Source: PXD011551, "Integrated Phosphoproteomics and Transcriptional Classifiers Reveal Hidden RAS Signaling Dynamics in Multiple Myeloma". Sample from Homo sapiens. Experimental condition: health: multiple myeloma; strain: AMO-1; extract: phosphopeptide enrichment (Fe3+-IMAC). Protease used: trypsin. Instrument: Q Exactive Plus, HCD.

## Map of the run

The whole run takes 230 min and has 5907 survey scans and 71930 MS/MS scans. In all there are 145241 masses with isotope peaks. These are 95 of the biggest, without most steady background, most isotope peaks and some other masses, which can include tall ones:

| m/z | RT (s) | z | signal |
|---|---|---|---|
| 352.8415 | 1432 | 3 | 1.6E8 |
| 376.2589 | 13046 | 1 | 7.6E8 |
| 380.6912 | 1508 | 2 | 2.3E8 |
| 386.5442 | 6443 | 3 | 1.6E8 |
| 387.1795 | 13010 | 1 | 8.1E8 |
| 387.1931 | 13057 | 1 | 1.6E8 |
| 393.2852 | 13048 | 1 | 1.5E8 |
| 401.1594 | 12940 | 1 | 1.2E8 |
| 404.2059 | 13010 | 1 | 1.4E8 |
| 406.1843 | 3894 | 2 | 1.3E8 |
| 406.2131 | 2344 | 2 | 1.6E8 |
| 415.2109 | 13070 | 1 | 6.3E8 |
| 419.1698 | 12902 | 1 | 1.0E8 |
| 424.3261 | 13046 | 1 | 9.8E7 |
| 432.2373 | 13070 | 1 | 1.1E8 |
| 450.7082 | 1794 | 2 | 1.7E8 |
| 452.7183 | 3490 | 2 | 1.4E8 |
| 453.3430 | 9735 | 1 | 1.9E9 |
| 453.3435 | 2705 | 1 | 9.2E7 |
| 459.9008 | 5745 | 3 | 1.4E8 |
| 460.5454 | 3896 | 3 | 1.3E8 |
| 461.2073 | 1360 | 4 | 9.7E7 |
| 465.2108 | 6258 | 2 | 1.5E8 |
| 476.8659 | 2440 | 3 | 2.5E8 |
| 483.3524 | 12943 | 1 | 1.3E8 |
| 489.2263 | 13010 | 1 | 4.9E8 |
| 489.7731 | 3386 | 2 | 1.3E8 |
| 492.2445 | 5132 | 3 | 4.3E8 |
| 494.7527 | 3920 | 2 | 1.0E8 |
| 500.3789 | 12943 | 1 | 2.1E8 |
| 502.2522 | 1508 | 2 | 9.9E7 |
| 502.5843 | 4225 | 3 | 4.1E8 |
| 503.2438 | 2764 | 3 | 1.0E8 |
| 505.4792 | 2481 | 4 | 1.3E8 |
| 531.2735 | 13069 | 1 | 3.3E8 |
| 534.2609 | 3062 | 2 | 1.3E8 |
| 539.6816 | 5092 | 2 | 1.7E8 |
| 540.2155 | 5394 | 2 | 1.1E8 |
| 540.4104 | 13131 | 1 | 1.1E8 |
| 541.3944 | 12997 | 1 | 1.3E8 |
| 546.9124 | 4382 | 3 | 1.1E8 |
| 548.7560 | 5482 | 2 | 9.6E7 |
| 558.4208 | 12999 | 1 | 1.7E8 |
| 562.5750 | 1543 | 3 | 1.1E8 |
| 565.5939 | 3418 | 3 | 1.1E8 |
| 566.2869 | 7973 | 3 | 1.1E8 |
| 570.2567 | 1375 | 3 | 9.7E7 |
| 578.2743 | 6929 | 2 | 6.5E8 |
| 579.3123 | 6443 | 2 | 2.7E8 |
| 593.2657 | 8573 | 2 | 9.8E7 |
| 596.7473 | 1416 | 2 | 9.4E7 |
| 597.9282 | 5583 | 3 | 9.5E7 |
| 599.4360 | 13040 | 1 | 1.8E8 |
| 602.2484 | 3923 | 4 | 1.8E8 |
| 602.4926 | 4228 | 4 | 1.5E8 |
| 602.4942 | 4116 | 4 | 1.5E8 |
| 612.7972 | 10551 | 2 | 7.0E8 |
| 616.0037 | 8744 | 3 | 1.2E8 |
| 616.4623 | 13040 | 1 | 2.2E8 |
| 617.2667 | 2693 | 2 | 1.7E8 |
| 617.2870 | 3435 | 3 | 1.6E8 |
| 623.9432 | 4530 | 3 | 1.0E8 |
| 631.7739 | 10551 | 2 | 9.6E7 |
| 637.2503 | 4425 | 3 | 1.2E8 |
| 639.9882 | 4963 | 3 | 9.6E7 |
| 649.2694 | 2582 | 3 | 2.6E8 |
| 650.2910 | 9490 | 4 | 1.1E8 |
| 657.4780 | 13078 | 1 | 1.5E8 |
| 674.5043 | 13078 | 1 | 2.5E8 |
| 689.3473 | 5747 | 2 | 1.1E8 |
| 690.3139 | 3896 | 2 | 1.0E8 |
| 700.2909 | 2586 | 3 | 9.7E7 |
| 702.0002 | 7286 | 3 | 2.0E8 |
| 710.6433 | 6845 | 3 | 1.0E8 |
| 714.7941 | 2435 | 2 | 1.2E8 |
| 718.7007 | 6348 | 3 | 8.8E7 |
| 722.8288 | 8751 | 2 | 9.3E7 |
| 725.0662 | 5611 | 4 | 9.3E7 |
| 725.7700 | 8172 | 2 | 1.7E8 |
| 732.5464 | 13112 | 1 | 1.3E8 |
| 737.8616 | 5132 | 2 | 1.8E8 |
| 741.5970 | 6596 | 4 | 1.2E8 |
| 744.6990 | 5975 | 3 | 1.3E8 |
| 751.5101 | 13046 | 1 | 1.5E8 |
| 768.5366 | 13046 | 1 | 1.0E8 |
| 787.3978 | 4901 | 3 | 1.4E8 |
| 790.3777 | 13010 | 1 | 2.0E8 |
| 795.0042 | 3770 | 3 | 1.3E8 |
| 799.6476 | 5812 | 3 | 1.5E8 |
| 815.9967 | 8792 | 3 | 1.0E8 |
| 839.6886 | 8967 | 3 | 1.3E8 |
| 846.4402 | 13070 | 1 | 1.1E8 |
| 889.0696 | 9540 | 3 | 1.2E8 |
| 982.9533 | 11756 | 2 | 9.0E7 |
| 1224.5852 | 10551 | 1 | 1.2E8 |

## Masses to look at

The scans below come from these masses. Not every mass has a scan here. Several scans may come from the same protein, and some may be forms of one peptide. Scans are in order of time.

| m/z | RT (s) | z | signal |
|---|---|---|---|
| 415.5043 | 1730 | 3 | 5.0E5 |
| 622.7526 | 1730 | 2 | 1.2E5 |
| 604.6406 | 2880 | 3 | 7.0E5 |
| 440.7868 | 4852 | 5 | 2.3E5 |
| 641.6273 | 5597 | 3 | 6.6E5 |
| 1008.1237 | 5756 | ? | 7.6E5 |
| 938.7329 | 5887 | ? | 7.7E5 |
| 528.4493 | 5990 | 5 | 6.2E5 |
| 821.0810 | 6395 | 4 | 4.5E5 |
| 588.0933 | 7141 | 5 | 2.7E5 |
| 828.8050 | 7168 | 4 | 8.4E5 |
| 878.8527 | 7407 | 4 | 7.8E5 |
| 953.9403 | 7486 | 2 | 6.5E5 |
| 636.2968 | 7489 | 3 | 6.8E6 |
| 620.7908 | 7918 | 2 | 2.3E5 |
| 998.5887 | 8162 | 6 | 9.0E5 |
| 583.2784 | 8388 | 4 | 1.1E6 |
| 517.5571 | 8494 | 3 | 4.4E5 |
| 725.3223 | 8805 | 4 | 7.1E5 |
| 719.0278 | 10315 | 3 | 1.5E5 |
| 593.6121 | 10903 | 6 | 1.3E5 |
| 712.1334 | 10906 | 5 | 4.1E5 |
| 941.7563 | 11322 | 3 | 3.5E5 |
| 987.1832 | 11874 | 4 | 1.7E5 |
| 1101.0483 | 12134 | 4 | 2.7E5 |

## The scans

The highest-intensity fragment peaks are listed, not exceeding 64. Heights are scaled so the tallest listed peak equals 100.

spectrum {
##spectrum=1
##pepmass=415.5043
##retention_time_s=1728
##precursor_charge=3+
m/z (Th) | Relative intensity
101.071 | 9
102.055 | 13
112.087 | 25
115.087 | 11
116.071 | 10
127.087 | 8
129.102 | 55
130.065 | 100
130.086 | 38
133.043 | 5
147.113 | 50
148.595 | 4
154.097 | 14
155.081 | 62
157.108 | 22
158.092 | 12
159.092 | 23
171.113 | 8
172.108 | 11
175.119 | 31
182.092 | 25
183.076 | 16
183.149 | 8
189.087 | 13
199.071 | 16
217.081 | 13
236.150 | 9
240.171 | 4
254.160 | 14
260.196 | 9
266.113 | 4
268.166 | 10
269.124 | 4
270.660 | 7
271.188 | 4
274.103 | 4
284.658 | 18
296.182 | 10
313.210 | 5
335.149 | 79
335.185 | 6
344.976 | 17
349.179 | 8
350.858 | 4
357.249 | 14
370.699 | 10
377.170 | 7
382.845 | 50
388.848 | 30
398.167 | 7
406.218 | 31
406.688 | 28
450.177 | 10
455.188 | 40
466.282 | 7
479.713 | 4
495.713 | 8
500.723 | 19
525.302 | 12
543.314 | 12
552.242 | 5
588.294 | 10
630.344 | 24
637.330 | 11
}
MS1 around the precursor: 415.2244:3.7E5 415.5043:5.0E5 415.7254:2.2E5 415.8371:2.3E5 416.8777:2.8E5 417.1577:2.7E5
Fragment annotation:
imm. E	102.055
imm. R-17	112.087
imm. C(cam)	133.043
b2-17^2	148.595
b2^2	157.108
y1-17	158.092
imm. W	159.092
y1	175.119
y3-17^2	217.081
b4-98^2	284.658
b2-17	296.182
b2	313.210
y2	335.149
b5-98^2	349.179
p-98^3	382.845
b5^2	398.167
y3	450.177
y7-98^2	495.713
Interpretation: RRWS(ph)EDC(cam)R
Chance of being right: 99%
Other possibilities: n/a

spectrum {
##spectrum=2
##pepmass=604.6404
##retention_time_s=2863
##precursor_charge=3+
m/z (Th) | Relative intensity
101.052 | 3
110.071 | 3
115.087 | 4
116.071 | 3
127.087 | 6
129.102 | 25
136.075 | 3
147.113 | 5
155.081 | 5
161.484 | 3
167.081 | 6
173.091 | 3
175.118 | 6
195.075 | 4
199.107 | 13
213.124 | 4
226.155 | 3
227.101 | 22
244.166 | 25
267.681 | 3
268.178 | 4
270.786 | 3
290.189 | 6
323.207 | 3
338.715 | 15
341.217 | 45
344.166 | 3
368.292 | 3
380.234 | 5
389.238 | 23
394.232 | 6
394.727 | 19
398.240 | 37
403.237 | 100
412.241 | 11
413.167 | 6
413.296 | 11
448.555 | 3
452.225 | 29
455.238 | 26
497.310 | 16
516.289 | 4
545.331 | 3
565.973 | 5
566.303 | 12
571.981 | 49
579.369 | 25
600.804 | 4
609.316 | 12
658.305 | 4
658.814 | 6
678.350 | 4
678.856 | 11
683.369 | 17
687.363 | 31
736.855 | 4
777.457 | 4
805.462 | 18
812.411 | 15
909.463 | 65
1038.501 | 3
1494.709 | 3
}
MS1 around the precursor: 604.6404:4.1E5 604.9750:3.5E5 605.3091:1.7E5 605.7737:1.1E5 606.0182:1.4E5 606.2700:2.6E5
Fragment annotation:
internal-GP-28	127.087
y1-18	129.102
y1	147.113
internal-GP	155.081
internal-PE-28	199.107
y2-18	226.155
internal-PE	227.101
y2	244.166
b2-17	268.178
b5-98^2	290.189
y3-18	323.207
b6-98^2	338.715
y3	341.217
y4	398.240
b7-98^2	403.237
internal-EPEG	413.167
b3	413.296
b7^2	452.225
y9^2	455.238
y5	497.310
b9-98^2	516.289
p-98^3	571.981
b5-98	579.369
y6-17	609.316
b11^2	658.305
y7	683.369
b13-98^2	687.363
b7-98	805.462
y8	812.411
y9	909.463
y10	1038.501
Interpretation: KRKPS(ph)PEPEGEVGPPK
Chance of being right: 99%
Other possibilities: n/a

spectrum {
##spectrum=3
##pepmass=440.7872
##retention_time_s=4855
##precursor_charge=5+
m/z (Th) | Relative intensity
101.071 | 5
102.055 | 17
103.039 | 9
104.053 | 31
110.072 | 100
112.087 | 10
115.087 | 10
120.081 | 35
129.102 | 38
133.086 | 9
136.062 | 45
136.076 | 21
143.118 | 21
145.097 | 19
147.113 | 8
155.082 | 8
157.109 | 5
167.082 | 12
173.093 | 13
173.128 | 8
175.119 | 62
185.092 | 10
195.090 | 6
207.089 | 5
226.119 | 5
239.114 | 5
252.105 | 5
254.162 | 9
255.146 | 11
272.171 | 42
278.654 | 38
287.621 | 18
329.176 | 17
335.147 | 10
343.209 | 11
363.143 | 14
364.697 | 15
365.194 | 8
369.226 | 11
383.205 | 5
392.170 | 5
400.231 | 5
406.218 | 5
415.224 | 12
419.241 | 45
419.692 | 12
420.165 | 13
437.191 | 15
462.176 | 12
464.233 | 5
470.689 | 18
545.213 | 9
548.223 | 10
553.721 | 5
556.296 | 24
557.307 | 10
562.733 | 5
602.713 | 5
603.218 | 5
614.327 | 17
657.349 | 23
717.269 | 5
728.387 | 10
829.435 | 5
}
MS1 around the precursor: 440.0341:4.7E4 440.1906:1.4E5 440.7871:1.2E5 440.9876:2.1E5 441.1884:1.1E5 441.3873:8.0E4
Fragment annotation:
imm. Q	101.071
a1	102.055
imm. M	104.053
imm. H	110.072
imm. R-17	112.087
imm. F	120.081
internal-TA-28	145.097
internal-TA-18	155.082
y1-18	157.109
internal-PS-18	167.082
internal-TA	173.093
y1	175.119
internal-PS	185.092
internal-TH	239.114
y2-18	254.162
y2-17	255.146
y2	272.171
y4^2	278.654
y5^2	329.176
b3-18	363.143
y6^2	364.697
y17^5	392.170
y7-18^2	406.218
y7^2	415.224
y3	419.241
b4-18	420.165
p-18^5	437.191
b5-18	548.223
y4	556.296
y5	657.349
y6	728.387
y7	829.435
Interpretation: ENHGQADHS(ph)PSMTATHFPR
Chance of being right: 75%
Other possibilities: ENHGQADHSPS(ph)MTATHFPR, probability 10%

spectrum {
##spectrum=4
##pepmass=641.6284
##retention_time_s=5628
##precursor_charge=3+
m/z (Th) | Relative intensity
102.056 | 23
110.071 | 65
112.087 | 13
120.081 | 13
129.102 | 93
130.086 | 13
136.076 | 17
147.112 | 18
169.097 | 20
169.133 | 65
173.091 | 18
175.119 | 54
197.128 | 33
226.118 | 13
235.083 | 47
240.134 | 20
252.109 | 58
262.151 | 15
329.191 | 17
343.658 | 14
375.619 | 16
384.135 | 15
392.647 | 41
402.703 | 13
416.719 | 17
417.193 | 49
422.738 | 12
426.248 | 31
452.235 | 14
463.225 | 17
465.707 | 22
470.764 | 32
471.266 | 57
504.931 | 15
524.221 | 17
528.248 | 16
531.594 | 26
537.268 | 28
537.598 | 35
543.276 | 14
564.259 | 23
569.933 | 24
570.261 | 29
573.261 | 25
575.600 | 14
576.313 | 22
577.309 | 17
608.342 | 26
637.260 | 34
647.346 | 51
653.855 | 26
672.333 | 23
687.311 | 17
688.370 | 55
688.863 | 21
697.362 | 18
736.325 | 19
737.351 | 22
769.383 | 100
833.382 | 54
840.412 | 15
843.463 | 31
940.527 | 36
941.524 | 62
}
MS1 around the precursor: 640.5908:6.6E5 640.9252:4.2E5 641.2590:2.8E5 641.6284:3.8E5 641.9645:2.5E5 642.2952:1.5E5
Fragment annotation:
imm. E	102.056
imm. R-17	112.087
y1	175.119
b5-98^2	262.151
y3-64	329.191
y7^2	417.193
b4-98	426.248
b8-18^2	465.707
b4	524.221
y5-64	573.261
y5	637.260
y6-64	672.333
y6	736.325
y7-64	769.383
y7	833.382
Interpretation: VTRS(ph)PPETAAPVEDM(ox)AR
Chance of being right: 75%
Other possibilities: VT(ph)RSPPETAAPVEDM(ox)AR, probability 15%

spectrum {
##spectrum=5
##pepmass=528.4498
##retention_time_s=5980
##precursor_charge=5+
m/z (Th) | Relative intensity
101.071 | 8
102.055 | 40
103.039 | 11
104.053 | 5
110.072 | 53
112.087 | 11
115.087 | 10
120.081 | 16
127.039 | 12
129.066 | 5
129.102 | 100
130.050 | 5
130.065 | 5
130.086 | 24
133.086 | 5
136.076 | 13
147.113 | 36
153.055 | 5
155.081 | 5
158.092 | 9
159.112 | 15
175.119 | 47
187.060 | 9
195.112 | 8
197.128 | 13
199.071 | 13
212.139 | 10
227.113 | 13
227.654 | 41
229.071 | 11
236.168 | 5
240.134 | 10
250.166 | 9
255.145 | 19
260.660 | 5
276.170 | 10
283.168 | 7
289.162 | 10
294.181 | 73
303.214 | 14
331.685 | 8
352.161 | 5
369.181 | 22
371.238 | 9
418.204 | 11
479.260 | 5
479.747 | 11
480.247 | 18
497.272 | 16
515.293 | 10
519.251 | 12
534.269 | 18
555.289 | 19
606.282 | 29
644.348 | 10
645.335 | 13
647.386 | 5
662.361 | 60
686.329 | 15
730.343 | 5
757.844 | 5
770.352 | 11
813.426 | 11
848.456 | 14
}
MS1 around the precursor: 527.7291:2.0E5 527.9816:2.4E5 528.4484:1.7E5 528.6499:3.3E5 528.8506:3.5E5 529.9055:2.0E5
Fragment annotation: none
Interpretation: no reliable match

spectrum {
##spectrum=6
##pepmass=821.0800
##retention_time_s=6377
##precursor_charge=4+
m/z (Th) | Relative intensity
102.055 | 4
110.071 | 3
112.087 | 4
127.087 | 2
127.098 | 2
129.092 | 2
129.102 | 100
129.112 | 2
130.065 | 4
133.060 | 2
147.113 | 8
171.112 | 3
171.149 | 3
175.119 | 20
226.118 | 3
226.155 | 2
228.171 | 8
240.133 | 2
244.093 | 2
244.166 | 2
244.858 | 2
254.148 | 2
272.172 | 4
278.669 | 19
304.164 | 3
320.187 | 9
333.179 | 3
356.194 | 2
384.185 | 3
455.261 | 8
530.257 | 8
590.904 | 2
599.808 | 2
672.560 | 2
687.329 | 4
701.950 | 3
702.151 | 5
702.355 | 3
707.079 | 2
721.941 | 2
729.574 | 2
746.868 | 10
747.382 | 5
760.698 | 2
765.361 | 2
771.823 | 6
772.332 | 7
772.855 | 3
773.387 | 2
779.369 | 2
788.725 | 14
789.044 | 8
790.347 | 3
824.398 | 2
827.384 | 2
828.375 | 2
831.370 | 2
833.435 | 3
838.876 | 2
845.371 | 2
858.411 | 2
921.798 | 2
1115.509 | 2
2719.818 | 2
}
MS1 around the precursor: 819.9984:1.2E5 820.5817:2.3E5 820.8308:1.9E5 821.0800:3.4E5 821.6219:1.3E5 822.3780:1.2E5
Fragment annotation: none
Interpretation: no reliable match

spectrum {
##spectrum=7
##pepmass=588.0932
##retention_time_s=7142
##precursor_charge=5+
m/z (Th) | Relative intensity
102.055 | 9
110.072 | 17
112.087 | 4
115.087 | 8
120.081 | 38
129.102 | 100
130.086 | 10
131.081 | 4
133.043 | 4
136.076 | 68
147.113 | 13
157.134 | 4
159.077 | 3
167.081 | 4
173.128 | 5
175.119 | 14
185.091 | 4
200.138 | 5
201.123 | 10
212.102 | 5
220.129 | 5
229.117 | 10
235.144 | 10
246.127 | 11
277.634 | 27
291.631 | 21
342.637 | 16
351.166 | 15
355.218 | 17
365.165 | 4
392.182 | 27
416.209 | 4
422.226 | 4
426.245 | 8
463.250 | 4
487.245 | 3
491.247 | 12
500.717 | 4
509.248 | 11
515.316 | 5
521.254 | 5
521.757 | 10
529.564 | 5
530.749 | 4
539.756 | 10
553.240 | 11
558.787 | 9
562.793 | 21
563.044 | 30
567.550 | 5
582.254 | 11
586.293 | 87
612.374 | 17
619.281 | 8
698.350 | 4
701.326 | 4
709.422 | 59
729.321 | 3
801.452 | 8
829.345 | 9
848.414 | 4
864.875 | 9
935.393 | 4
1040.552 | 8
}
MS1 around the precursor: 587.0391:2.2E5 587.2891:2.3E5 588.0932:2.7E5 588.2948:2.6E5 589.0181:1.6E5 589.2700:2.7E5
Fragment annotation:
imm. E	102.055
imm. H	110.072
imm. R-17	112.087
imm. F	120.081
y1-18	129.102
y1-17	130.086
imm. C(cam)	133.043
y1	147.113
y2-18	200.138
y2-17	201.123
b5^2	291.631
y7^2	355.218
b6^2	365.165
b4	422.226
y5	515.316
b14^3	529.564
b15^3	553.240
b5	582.254
y6	612.374
b11-98^2	619.281
a6	701.326
y7	709.422
b6	729.321
y18^2	801.452
b15^2	829.345
b16^2	864.875
b18-17^2	935.393
Interpretation: RAHGC(cam)FPEGRS(ph)PPGAAASAAAKPPPLSAK
Chance of being right: 90%
Other possibilities: n/a

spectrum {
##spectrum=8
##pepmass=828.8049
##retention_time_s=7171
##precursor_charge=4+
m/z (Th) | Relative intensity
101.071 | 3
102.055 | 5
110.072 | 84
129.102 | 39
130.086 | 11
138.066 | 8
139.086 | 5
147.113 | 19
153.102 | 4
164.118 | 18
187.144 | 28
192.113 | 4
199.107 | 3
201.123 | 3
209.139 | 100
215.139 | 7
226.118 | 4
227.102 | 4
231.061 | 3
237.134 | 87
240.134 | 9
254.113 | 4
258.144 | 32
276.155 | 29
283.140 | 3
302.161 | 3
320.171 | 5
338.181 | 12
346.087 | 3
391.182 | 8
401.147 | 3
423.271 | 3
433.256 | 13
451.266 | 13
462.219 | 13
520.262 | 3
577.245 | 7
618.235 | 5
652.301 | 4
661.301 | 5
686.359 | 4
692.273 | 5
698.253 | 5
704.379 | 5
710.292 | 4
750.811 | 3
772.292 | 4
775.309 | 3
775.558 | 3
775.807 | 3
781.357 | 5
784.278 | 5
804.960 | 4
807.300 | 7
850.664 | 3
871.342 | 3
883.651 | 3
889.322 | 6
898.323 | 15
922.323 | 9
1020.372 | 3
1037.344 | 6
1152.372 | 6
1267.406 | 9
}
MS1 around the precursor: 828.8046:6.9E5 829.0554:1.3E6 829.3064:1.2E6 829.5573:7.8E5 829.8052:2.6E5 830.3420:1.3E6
Fragment annotation:
imm. E	102.055
imm. H	110.072
y1-18	129.102
y1-17	130.086
y1	147.113
internal-TL-28	187.144
internal-VT	201.123
a2	209.139
internal-TL	215.139
internal-DD	231.061
b2	237.134
y2-18	258.144
y2	276.155
b3-18	320.171
b3	338.181
internal-DDD	346.087
y3	391.182
internal-PMGD	401.147
a4	423.271
b4-18	433.256
b4	451.266
y4	462.219
y5	577.245
y6	692.273
y12^2	698.253
b12-98^2	710.292
y14^2	784.278
y7	807.300
y16-18^2	889.322
y16^2	898.323
y8	922.323
y9	1037.344
y10	1152.372
y11	1267.406
Interpretation: HVTLPSS(ph)PRS(ph)NT(ph)PMGDKDDDDDDDADEK
Chance of being right: 65%
Other possibilities: HVTLPS(ph)SPRS(ph)NT(ph)PMGDKDDDDDDDADEK, probability 15%; HVTLPS(ph)S(ph)PRSNT(ph)PMGDKDDDDDDDADEK, probability 10%

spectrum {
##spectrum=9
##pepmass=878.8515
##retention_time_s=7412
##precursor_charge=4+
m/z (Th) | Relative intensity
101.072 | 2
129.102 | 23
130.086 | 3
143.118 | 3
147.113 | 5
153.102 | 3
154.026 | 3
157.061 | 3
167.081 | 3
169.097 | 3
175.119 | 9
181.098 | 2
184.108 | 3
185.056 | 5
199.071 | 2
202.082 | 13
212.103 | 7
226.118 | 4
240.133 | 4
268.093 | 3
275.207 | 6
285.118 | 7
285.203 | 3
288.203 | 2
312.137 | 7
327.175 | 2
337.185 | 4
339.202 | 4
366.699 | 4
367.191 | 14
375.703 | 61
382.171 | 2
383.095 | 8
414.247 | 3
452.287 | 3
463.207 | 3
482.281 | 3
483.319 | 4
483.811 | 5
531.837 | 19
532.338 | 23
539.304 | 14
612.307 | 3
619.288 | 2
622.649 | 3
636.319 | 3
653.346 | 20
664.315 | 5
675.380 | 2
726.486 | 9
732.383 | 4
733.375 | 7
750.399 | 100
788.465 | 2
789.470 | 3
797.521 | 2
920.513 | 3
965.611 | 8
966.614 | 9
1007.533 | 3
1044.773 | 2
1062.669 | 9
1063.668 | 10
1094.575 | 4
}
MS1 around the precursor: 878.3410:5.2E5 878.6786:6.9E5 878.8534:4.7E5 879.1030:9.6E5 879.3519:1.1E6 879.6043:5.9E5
Fragment annotation:
imm. Q	101.072
y1	175.119
internal-PN-28	184.108
b2-17	185.056
b2	202.082
internal-PN	212.103
b3-98	285.118
y2	288.203
y6^2	327.175
y7-17^2	367.191
y7^2	375.703
b4-98	382.171
b3	383.095
internal-PNGGH	463.207
y4	482.281
y5	539.304
y6-17	636.319
y6	653.346
y14-18^2	732.383
y7-17	733.375
y7	750.399
y9	920.513
y10	1007.533
y11	1094.575
Interpretation: SNT(ph)PMGDKDDDDDDDADEKMQSSGIPNGGHIR
Chance of being right: 90%
Other possibilities: n/a

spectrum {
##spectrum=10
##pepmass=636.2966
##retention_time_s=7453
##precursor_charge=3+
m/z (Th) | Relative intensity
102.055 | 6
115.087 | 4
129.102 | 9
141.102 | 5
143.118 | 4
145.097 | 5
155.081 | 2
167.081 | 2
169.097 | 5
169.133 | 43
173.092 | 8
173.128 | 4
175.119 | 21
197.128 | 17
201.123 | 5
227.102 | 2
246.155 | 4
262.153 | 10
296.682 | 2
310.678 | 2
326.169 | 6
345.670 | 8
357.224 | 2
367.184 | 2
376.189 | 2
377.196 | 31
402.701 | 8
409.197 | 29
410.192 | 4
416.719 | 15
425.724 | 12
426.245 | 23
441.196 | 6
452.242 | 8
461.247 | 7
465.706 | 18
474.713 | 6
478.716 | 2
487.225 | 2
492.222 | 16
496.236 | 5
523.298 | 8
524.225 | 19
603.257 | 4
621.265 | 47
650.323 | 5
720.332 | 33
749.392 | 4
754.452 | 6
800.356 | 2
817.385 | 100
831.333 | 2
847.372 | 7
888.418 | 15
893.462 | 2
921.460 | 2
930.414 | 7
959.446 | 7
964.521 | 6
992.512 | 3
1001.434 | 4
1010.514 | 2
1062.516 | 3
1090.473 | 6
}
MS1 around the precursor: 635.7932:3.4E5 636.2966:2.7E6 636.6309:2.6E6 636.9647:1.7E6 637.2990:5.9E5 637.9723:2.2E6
Fragment annotation:
imm. E	102.055
internal-AP-28	141.102
internal-TA-28	145.097
internal-TA-18	155.081
internal-AP	169.097
internal-PV-28	169.133
internal-TA	173.092
a2	173.128
y1	175.119
internal-PV	197.128
b2	201.123
internal-PE	227.102
y2	246.155
b5-98^2	262.153
b6-98^2	310.678
internal-PVE	326.169
b3	357.224
y3	377.196
y7^2	409.197
b8-98^2	425.724
b4-98	426.245
internal-PVED	441.196
b9-98^2	461.247
b8-18^2	465.706
b8^2	474.713
y4	492.222
internal-PPETA	496.236
b5-98	523.298
b4	524.225
b5-18	603.257
b5	621.265
y6	720.332
b7-98	749.392
y7-17	800.356
y7	817.385
b7	847.372
y8	888.418
b8-18	930.414
y9	959.446
b10-98	992.512
b9-18	1001.434
Interpretation: VTRS(ph)PPETAAPVEDMAR
Chance of being right: 99%
Other possibilities: n/a

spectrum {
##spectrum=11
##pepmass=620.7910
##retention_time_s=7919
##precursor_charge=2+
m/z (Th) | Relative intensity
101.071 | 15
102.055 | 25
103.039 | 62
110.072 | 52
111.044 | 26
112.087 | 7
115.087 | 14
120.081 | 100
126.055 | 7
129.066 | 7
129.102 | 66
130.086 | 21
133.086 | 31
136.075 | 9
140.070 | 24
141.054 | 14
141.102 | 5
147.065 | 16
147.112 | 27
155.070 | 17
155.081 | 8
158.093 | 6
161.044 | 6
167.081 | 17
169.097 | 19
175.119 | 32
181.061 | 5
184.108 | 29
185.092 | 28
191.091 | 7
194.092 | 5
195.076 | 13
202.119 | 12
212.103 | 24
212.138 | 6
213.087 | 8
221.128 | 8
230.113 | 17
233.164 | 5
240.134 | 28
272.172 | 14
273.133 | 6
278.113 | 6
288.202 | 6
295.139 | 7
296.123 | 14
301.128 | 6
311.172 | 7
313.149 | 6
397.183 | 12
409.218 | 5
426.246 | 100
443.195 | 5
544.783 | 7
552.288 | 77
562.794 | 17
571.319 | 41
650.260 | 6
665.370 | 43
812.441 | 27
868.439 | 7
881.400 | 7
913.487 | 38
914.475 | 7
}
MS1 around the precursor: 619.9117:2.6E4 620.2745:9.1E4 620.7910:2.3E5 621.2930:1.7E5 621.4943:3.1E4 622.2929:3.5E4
Fragment annotation:
a1	101.071
imm. R-17	112.087
imm. F	120.081
internal-PG	155.081
y1-17	158.093
y1	175.119
a2	202.119
b2-18	212.103
b2-17	213.087
b2	230.113
y2	272.172
b3-18	313.149
y4-17	409.218
y4	426.246
y6-98	552.288
y6	650.260
y7-98	665.370
y8-98	812.441
y9-98	913.487
Interpretation: QTTFLGS(ph)PGPR
Chance of being right: 99%
Other possibilities: n/a

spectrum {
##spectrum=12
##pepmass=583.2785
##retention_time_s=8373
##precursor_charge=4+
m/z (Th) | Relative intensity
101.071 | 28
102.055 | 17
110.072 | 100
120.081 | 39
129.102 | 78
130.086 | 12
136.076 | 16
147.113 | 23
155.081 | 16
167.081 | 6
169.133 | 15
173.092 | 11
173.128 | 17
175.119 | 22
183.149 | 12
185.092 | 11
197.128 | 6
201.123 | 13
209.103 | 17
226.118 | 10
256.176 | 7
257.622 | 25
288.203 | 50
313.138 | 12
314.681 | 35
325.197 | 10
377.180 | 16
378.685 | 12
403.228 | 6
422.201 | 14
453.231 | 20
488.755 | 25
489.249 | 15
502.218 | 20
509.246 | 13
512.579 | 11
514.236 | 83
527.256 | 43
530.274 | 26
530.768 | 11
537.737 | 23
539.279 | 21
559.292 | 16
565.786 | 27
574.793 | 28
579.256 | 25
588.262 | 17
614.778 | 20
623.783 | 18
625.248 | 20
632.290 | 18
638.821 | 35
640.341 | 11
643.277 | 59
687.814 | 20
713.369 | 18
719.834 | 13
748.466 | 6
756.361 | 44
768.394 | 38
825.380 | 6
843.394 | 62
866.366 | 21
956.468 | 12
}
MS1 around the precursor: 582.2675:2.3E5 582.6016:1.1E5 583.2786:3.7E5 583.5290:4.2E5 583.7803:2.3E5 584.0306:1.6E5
Fragment annotation:
imm. Q	101.071
imm. E	102.055
imm. H	110.072
b2-17^2	120.081
internal-AT-18	155.081
internal-AT	173.092
internal-LS-28	173.128
internal-LS	201.123
internal-HA	209.103
b2	256.176
y4^2	257.622
y5-18^2	313.138
b3-98	325.197
y3	377.180
y6^2	378.685
y7^2	422.201
b8-98^2	453.231
b9-98^2	488.755
b8^2	502.218
y4	514.236
b5-98	527.256
b9^2	537.737
b10-98^2	539.279
b11-98^2	574.793
b10-18^2	579.256
b10^2	588.262
b11-18^2	614.778
b11^2	623.783
b12-98^2	638.821
b6-98	640.341
y5	643.277
b12^2	687.814
y6	756.361
b7-98	768.394
y7-18	825.380
y7	843.394
b7	866.366
y8	956.468
Interpretation: RVS(ph)SDLQHATAQLSLEHRDS
Chance of being right: 60%
Other possibilities: RVSS(ph)DLQHATAQLSLEHRDS, probability 40%

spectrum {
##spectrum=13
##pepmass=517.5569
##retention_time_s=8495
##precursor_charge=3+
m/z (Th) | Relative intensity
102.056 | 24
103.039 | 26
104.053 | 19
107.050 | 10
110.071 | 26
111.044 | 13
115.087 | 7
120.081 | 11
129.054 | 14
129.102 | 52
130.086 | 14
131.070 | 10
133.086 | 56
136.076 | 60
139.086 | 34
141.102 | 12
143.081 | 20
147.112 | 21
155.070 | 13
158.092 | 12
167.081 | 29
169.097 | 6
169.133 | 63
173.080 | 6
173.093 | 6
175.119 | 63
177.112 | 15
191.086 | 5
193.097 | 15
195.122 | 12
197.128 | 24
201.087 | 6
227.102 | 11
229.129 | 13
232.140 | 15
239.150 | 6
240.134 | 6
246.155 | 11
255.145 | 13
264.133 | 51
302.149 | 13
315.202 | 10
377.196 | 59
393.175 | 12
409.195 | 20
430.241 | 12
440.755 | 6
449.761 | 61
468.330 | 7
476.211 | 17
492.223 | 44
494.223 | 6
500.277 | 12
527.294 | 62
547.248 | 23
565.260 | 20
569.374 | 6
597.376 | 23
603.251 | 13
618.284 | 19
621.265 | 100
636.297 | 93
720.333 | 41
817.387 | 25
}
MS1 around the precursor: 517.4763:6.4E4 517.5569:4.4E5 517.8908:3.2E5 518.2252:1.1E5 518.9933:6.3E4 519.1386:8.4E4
Against scan 10, the neutral mass is about 356.22 Da lighter. Recurring here: scan 10's y1, y2, y3, y4, y6, y7 and y7^2.
Fragment annotation:
imm. E	102.056
imm. M	104.053
internal-AA-28	115.087
internal-AP-28	141.102
internal-AA	143.081
y1-17	158.092
b2-98	167.081
internal-AP	169.097
internal-PV-28	169.133
internal-TA	173.093
y1	175.119
internal-PV	197.128
internal-PE	227.102
y2-17	229.129
internal-AAP	240.134
y2	246.155
b3-98	264.133
y3	377.196
b4-98	393.175
y7^2	409.195
y4	492.223
b5-98	494.223
b6-98	565.260
y5-18	603.251
y5	621.265
b7-98	636.297
y6	720.333
y7	817.387
Interpretation: S(ph)PPETAAPVEDMAR
Chance of being right: 99%
Other possibilities: n/a

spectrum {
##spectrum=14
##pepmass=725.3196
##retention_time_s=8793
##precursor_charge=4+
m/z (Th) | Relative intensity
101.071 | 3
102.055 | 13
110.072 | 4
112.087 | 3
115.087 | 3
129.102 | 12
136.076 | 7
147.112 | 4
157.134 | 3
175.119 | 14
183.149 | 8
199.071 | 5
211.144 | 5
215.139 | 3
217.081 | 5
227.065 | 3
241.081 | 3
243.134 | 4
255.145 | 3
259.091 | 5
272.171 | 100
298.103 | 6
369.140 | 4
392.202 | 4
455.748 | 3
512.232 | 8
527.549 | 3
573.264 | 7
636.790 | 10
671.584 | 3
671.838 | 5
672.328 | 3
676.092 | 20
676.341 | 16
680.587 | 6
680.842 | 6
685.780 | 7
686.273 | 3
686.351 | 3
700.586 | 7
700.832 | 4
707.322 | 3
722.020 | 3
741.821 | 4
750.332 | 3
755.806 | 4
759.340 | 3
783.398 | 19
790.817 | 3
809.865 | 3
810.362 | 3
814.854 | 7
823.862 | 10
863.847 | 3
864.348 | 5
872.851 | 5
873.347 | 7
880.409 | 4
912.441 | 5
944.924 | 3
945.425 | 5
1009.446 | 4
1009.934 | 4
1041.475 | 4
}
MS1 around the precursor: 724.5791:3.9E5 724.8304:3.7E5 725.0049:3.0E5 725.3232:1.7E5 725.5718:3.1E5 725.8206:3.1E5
Fragment annotation:
imm. E	102.055
imm. R-17	112.087
y1	175.119
internal-PL-28	183.149
internal-SE-18	199.071
internal-PL	211.144
internal-EL-28	215.139
internal-SE	217.081
internal-EE-18	241.081
internal-EL	243.134
y2-17	255.145
internal-EE	259.091
y2	272.171
y7^2	392.202
b9-98^2	455.748
internal-PLGED	512.232
y5	573.264
b12-98^2	636.790
b12^2	685.780
y6	686.351
p-98^4	700.832
b14-18^2	755.806
b15-98^2	759.340
y7	783.398
b16-98^2	823.862
b16-18^2	863.847
b16-17^2	864.348
b16^2	872.851
b16^2 isotope	873.347
b17-98^2	880.409
y8	912.441
b18-98^2	944.924
b18-98^2 isotope	945.425
b19-98^2	1009.446
y9	1041.475
Interpretation: RLGRGS(ph)VSDC(cam)SDGTSELEEPLGEDPR
Chance of being right: 50%
Other possibilities: RLGRGSVS(ph)DC(cam)SDGTSELEEPLGEDPR, probability 30%; RLGRGSVSDC(cam)S(ph)DGTSELEEPLGEDPR, probability 5%

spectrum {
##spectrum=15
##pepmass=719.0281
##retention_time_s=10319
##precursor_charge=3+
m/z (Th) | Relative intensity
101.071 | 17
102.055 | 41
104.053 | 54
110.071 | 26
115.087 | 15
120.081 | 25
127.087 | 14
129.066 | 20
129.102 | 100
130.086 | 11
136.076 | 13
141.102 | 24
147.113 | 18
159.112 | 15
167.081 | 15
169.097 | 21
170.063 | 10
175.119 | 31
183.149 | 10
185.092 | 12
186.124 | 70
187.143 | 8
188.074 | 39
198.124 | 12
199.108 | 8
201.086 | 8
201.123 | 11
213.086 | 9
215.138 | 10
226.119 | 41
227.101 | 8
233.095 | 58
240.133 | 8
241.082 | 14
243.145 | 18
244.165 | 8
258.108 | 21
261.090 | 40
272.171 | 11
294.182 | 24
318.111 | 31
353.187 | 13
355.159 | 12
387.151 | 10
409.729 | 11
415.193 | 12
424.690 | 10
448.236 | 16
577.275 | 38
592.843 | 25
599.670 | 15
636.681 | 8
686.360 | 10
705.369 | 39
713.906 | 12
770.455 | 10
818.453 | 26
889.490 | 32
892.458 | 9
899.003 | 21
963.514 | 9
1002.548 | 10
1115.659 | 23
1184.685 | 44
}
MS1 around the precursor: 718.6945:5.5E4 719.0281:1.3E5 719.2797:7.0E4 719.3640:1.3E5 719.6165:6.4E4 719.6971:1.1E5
Fragment annotation:
imm. E	102.055
imm. M	104.053
y1	175.119
a2	233.095
internal-EGA	258.108
b2	261.090
b3	318.111
y5^2	353.187
internal-EGAE	387.151
y6^2	409.729
y3	448.236
y4	577.275
y10-98^2	592.843
p-98^3	686.360
y5	705.369
y12-98^2	713.906
y13-98^2	770.455
y6	818.453
y7	889.490
y16-98^2	899.003
y9	1115.659
y10-98	1184.685
Interpretation: MEGAEINKS(ph)LLALKEC(cam)IR
Chance of being right: 99%
Other possibilities: n/a

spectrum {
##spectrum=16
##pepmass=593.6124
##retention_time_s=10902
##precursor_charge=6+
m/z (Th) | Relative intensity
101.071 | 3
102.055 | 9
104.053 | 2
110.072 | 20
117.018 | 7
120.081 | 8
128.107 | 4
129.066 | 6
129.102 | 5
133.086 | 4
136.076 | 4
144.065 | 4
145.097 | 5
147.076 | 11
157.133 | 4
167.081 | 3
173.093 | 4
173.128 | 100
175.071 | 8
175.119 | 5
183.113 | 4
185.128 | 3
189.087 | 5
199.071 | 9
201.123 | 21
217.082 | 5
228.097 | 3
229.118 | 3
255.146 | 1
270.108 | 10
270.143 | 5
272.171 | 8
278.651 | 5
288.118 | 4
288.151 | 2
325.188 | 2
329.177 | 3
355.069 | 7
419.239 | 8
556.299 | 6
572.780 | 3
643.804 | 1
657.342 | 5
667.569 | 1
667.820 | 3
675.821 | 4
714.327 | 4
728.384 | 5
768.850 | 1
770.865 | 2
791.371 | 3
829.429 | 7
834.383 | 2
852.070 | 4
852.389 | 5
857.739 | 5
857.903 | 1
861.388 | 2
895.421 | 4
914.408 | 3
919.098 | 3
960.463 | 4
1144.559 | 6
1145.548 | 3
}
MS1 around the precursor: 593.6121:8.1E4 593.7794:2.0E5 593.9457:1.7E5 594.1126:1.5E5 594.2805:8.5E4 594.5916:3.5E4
Fragment annotation:
imm. Q	101.071
imm. E	102.055
imm. M	104.053
imm. H	110.072
imm. F	120.081
internal-TA-28	145.097
internal-SS-28	147.076
internal-AL-28	157.133
internal-TA	173.093
a2	173.128
internal-SS	175.071
y1	175.119
b2-18	183.113
internal-AL	185.128
internal-DT-28	189.087
internal-DT-18	199.071
b2	201.123
internal-DT	217.082
internal-LD	229.118
y2-17	255.146
internal-DTA-18	270.108
b3-18	270.143
y2	272.171
y4^2	278.651
internal-DTA	288.118
b3	288.151
y5^2	329.177
y3	419.239
y4	556.299
y10^2	572.780
y5	657.342
y12-98^2	675.821
y6	728.384
y14-98^2	768.850
y7	829.429
y16-98^2	861.388
y8	960.463
y10	1144.559
Interpretation: SLSSLDTALAELRENHGQADHS(ph)PSMTATHFPR
Chance of being right: 90%
Other possibilities: n/a

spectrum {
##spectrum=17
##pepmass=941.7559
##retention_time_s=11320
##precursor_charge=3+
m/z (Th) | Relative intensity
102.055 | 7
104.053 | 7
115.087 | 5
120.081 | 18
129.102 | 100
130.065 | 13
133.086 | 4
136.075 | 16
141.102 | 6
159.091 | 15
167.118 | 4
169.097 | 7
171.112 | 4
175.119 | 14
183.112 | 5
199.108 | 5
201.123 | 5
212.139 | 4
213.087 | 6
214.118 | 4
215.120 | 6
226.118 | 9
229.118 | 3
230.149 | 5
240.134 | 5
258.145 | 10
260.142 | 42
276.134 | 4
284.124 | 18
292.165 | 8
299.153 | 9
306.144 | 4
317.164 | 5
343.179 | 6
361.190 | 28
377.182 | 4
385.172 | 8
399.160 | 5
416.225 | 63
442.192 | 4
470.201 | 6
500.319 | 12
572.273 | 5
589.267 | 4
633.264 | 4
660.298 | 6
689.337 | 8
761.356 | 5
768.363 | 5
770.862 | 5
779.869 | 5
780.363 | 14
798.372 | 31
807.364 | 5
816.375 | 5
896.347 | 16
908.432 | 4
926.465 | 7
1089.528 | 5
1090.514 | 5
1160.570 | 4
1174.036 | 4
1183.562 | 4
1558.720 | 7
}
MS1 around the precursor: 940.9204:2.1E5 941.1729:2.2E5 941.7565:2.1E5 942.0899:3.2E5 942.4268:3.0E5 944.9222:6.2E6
Fragment annotation:
imm. E	102.055
imm. M	104.053
imm. F	120.081
imm. Y	136.075
internal-PA-28	141.102
imm. W	159.091
internal-PA	169.097
internal-TP-28	171.112
y1	175.119
internal-TP	199.108
internal-KT-18	212.139
internal-PD	213.087
internal-KT	230.149
b2	260.142
internal-GFA	276.134
internal-PAD	284.124
internal-YK	292.165
internal-TGF	306.144
b3-18	343.179
b3	361.190
internal-TGFA	377.182
internal-TPAD	385.172
y4	416.225
internal-PADTG	442.192
internal-PDWA	470.201
y6-98	572.273
internal-PDWAY	633.264
internal-PDWAYK	761.356
y14-98^2	779.869
y8-98	798.372
y8	896.347
y9-98	926.465
y10-98	1089.528
y11-98	1160.570
y14-98	1558.720
Interpretation: MKTPADTGFAFPDWAYKPESS(ph)PGSR
Chance of being right: 80%
Other possibilities: MKTPADTGFAFPDWAYKPES(ph)SPGSR, probability 10%

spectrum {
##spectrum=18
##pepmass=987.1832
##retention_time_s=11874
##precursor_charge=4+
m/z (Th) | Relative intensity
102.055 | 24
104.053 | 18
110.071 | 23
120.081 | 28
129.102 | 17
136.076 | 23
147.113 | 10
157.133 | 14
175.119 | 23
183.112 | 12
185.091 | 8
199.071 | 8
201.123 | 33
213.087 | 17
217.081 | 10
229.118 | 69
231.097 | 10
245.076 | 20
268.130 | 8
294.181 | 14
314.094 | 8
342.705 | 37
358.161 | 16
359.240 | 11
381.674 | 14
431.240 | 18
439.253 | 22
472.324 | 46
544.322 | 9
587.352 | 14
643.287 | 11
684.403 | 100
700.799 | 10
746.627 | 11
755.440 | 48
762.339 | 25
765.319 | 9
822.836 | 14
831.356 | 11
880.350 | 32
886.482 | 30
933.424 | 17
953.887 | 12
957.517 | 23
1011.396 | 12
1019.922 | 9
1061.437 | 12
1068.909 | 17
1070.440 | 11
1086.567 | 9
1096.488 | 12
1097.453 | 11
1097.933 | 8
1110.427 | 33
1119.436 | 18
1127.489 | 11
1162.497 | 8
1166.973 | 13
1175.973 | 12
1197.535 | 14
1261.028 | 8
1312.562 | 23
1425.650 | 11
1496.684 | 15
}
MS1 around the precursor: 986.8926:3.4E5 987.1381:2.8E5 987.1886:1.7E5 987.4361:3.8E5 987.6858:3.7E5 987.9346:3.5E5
Fragment annotation:
imm. E	102.055
imm. H	110.071
imm. F	120.081
y1-18	129.102
imm. Y	136.076
y1	147.113
internal-DT-18	199.071
internal-ID-28	201.123
internal-DT	217.081
internal-ID	229.118
internal-ED	245.076
y2	294.181
b6^2	381.674
y3	431.240
b4-98	439.253
y4	544.322
b11^2	643.287
b12^2	700.799
b19^3	746.627
b6	762.339
b13^2	765.319
b14^2	822.836
b15-98^2	831.356
b15^2	880.350
y7	933.424
b16^2	953.887
b17^2	1011.396
b18-98^2	1019.922
b18^2	1068.909
b19-98^2	1070.440
y8	1096.488
b19-18^2	1110.427
b19^2	1119.436
b20-18^2	1166.973
b20^2	1175.973
y9	1197.535
b22^2	1261.028
y10	1312.562
y11	1425.650
y12	1496.684
Interpretation: RGRS(ph)PQPPAEEDEDDFDDTLVAIDTYNC(cam)DLHFK
Chance of being right: 99%
Other possibilities: n/a

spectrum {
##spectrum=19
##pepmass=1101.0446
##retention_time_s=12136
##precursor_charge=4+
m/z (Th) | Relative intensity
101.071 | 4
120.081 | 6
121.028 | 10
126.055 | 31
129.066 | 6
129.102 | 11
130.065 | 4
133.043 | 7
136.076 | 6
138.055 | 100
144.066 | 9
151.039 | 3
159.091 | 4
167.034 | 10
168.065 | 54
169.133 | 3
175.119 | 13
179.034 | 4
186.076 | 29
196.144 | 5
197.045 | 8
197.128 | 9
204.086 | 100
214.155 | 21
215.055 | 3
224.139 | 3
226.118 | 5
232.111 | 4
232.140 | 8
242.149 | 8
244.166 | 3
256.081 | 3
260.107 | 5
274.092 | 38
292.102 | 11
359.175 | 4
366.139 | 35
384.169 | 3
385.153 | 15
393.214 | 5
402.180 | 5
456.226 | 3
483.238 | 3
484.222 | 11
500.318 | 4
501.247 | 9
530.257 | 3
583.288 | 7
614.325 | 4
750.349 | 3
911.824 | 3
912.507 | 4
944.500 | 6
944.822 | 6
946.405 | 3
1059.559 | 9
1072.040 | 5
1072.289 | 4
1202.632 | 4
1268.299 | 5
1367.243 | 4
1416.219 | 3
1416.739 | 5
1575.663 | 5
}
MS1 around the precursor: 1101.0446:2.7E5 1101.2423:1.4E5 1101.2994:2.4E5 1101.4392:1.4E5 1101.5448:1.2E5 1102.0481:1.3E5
Fragment annotation:
a1	101.071
imm. F	120.081
imm. C(cam)	133.043
imm. Y	136.076
y1	175.119
a2	214.155
b2-18	224.139
b2	242.149
b3-18	384.169
b3-17	385.153
b3	402.180
b4-18	483.238
b4-17	484.222
b4	501.247
b5-17	583.288
y7	750.349
y26^3	944.500
y10	1059.559
y26-98^2	1367.243
y26^2	1416.219
Interpretation: QIC(cam)VVMLETLSQS(ph)PPKGVTIPYRPKPSSS(ph)PVIFAGGQDR as its M+1 isotope
Chance of being right: 25%
Other possibilities: QIC(cam)VVMLETLS(ph)QSPPKGVTIPYRPKPSSS(ph)PVIFAGGQDR as its M+1 isotope, probability 5%; QIC(cam)VVMLETLSQS(ph)PPKGVTIPYRPKPSS(ph)SPVIFAGGQDR as its M+1 isotope, probability 5%

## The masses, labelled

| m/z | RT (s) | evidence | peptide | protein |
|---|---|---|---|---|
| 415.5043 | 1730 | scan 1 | RRWS(ph)EDC(cam)R | ERF |
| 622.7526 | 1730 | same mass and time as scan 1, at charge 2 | RRWS(ph)EDC(cam)R | ERF |
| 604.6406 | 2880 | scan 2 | KRKPS(ph)PEPEGEVGPPK | IRF2BP2 |
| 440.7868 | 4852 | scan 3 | ENHGQADHS(ph)PSMTATHFPR (site uncertain) | SH3BP1 (or a close relative) |
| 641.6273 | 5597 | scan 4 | VTRS(ph)PPETAAPVEDM(ox)AR (site uncertain) | SH3BP1 (or a close relative) |
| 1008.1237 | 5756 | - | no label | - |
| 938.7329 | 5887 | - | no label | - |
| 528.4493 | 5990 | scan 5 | no label | - |
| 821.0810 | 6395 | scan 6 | no label | - |
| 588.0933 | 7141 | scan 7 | RAHGC(cam)FPEGRS(ph)PPGAAASAAAKPPPLSAK | IRF2BP2 |
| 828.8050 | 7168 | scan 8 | HVTLPSS(ph)PRS(ph)NT(ph)PMGDKDDDDDDDADEK (site uncertain) | UBR4 |
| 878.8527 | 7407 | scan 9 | SNT(ph)PMGDKDDDDDDDADEKMQSSGIPNGGHIR | UBR4 |
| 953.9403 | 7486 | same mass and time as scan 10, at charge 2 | VTRS(ph)PPETAAPVEDMAR | SH3BP1 (or a close relative) |
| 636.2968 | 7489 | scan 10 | VTRS(ph)PPETAAPVEDMAR | SH3BP1 (or a close relative) |
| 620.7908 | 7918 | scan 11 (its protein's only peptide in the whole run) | QTTFLGS(ph)PGPR | OSBPL5 (rests on one peptide) |
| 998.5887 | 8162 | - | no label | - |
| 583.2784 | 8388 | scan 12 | RVS(ph)SDLQHATAQLSLEHRDS (site uncertain) | ERF |
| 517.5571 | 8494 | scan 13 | S(ph)PPETAAPVEDMAR | SH3BP1 (or a close relative) |
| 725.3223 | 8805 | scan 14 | RLGRGS(ph)VSDC(cam)SDGTSELEEPLGEDPR (site uncertain) | ERF |
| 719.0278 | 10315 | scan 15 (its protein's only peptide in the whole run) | MEGAEINKS(ph)LLALKEC(cam)IR | KIF2C (rests on one peptide) |
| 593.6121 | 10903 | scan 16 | SLSSLDTALAELRENHGQADHS(ph)PSMTATHFPR | SH3BP1 (or a close relative) |
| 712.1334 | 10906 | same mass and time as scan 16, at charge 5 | SLSSLDTALAELRENHGQADHS(ph)PSMTATHFPR | SH3BP1 (or a close relative) |
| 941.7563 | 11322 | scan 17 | MKTPADTGFAFPDWAYKPESS(ph)PGSR (site uncertain) | ERF |
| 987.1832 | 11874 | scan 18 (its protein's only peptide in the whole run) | RGRS(ph)PQPPAEEDEDDFDDTLVAIDTYNC(cam)DLHFK | HNRNPUL1 (rests on one peptide) |
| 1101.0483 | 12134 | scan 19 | QIC(cam)VVMLETLSQS(ph)PPKGVTIPYRPKPSSS(ph)PVIFAGGQDR as its M+1 isotope (only a guess) | PCBP2, if the peptide is right |

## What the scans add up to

- Scans 1, 12, 14 and 17: 4 peptides of ETS domain-containing transcription factor ERF (ERF, P50548). These scans cover residues 1-25, 180-205, 486-493 and 529-548 of its 548 residues.
- Scans 2 and 7: 2 peptides of Interferon regulatory factor 2-binding protein 2 (IRF2BP2, Q7Z5L9). These scans cover residues 61-89 and 356-371 of its 587 residues.
- Scans 3, 4, 10, 13 and 16: 4 peptides of SH3 domain-binding protein 1 (SH3BP1, Q9Y3L3). These scans cover residues 241-272 and 547-563 of its 701 residues. Each could also come from a close relative.
- Scans 8 and 9: 2 peptides of E3 ubiquitin-protein ligase UBR4 (UBR4, Q5T4S7). These scans cover residues 2713-2753 of its 5183 residues.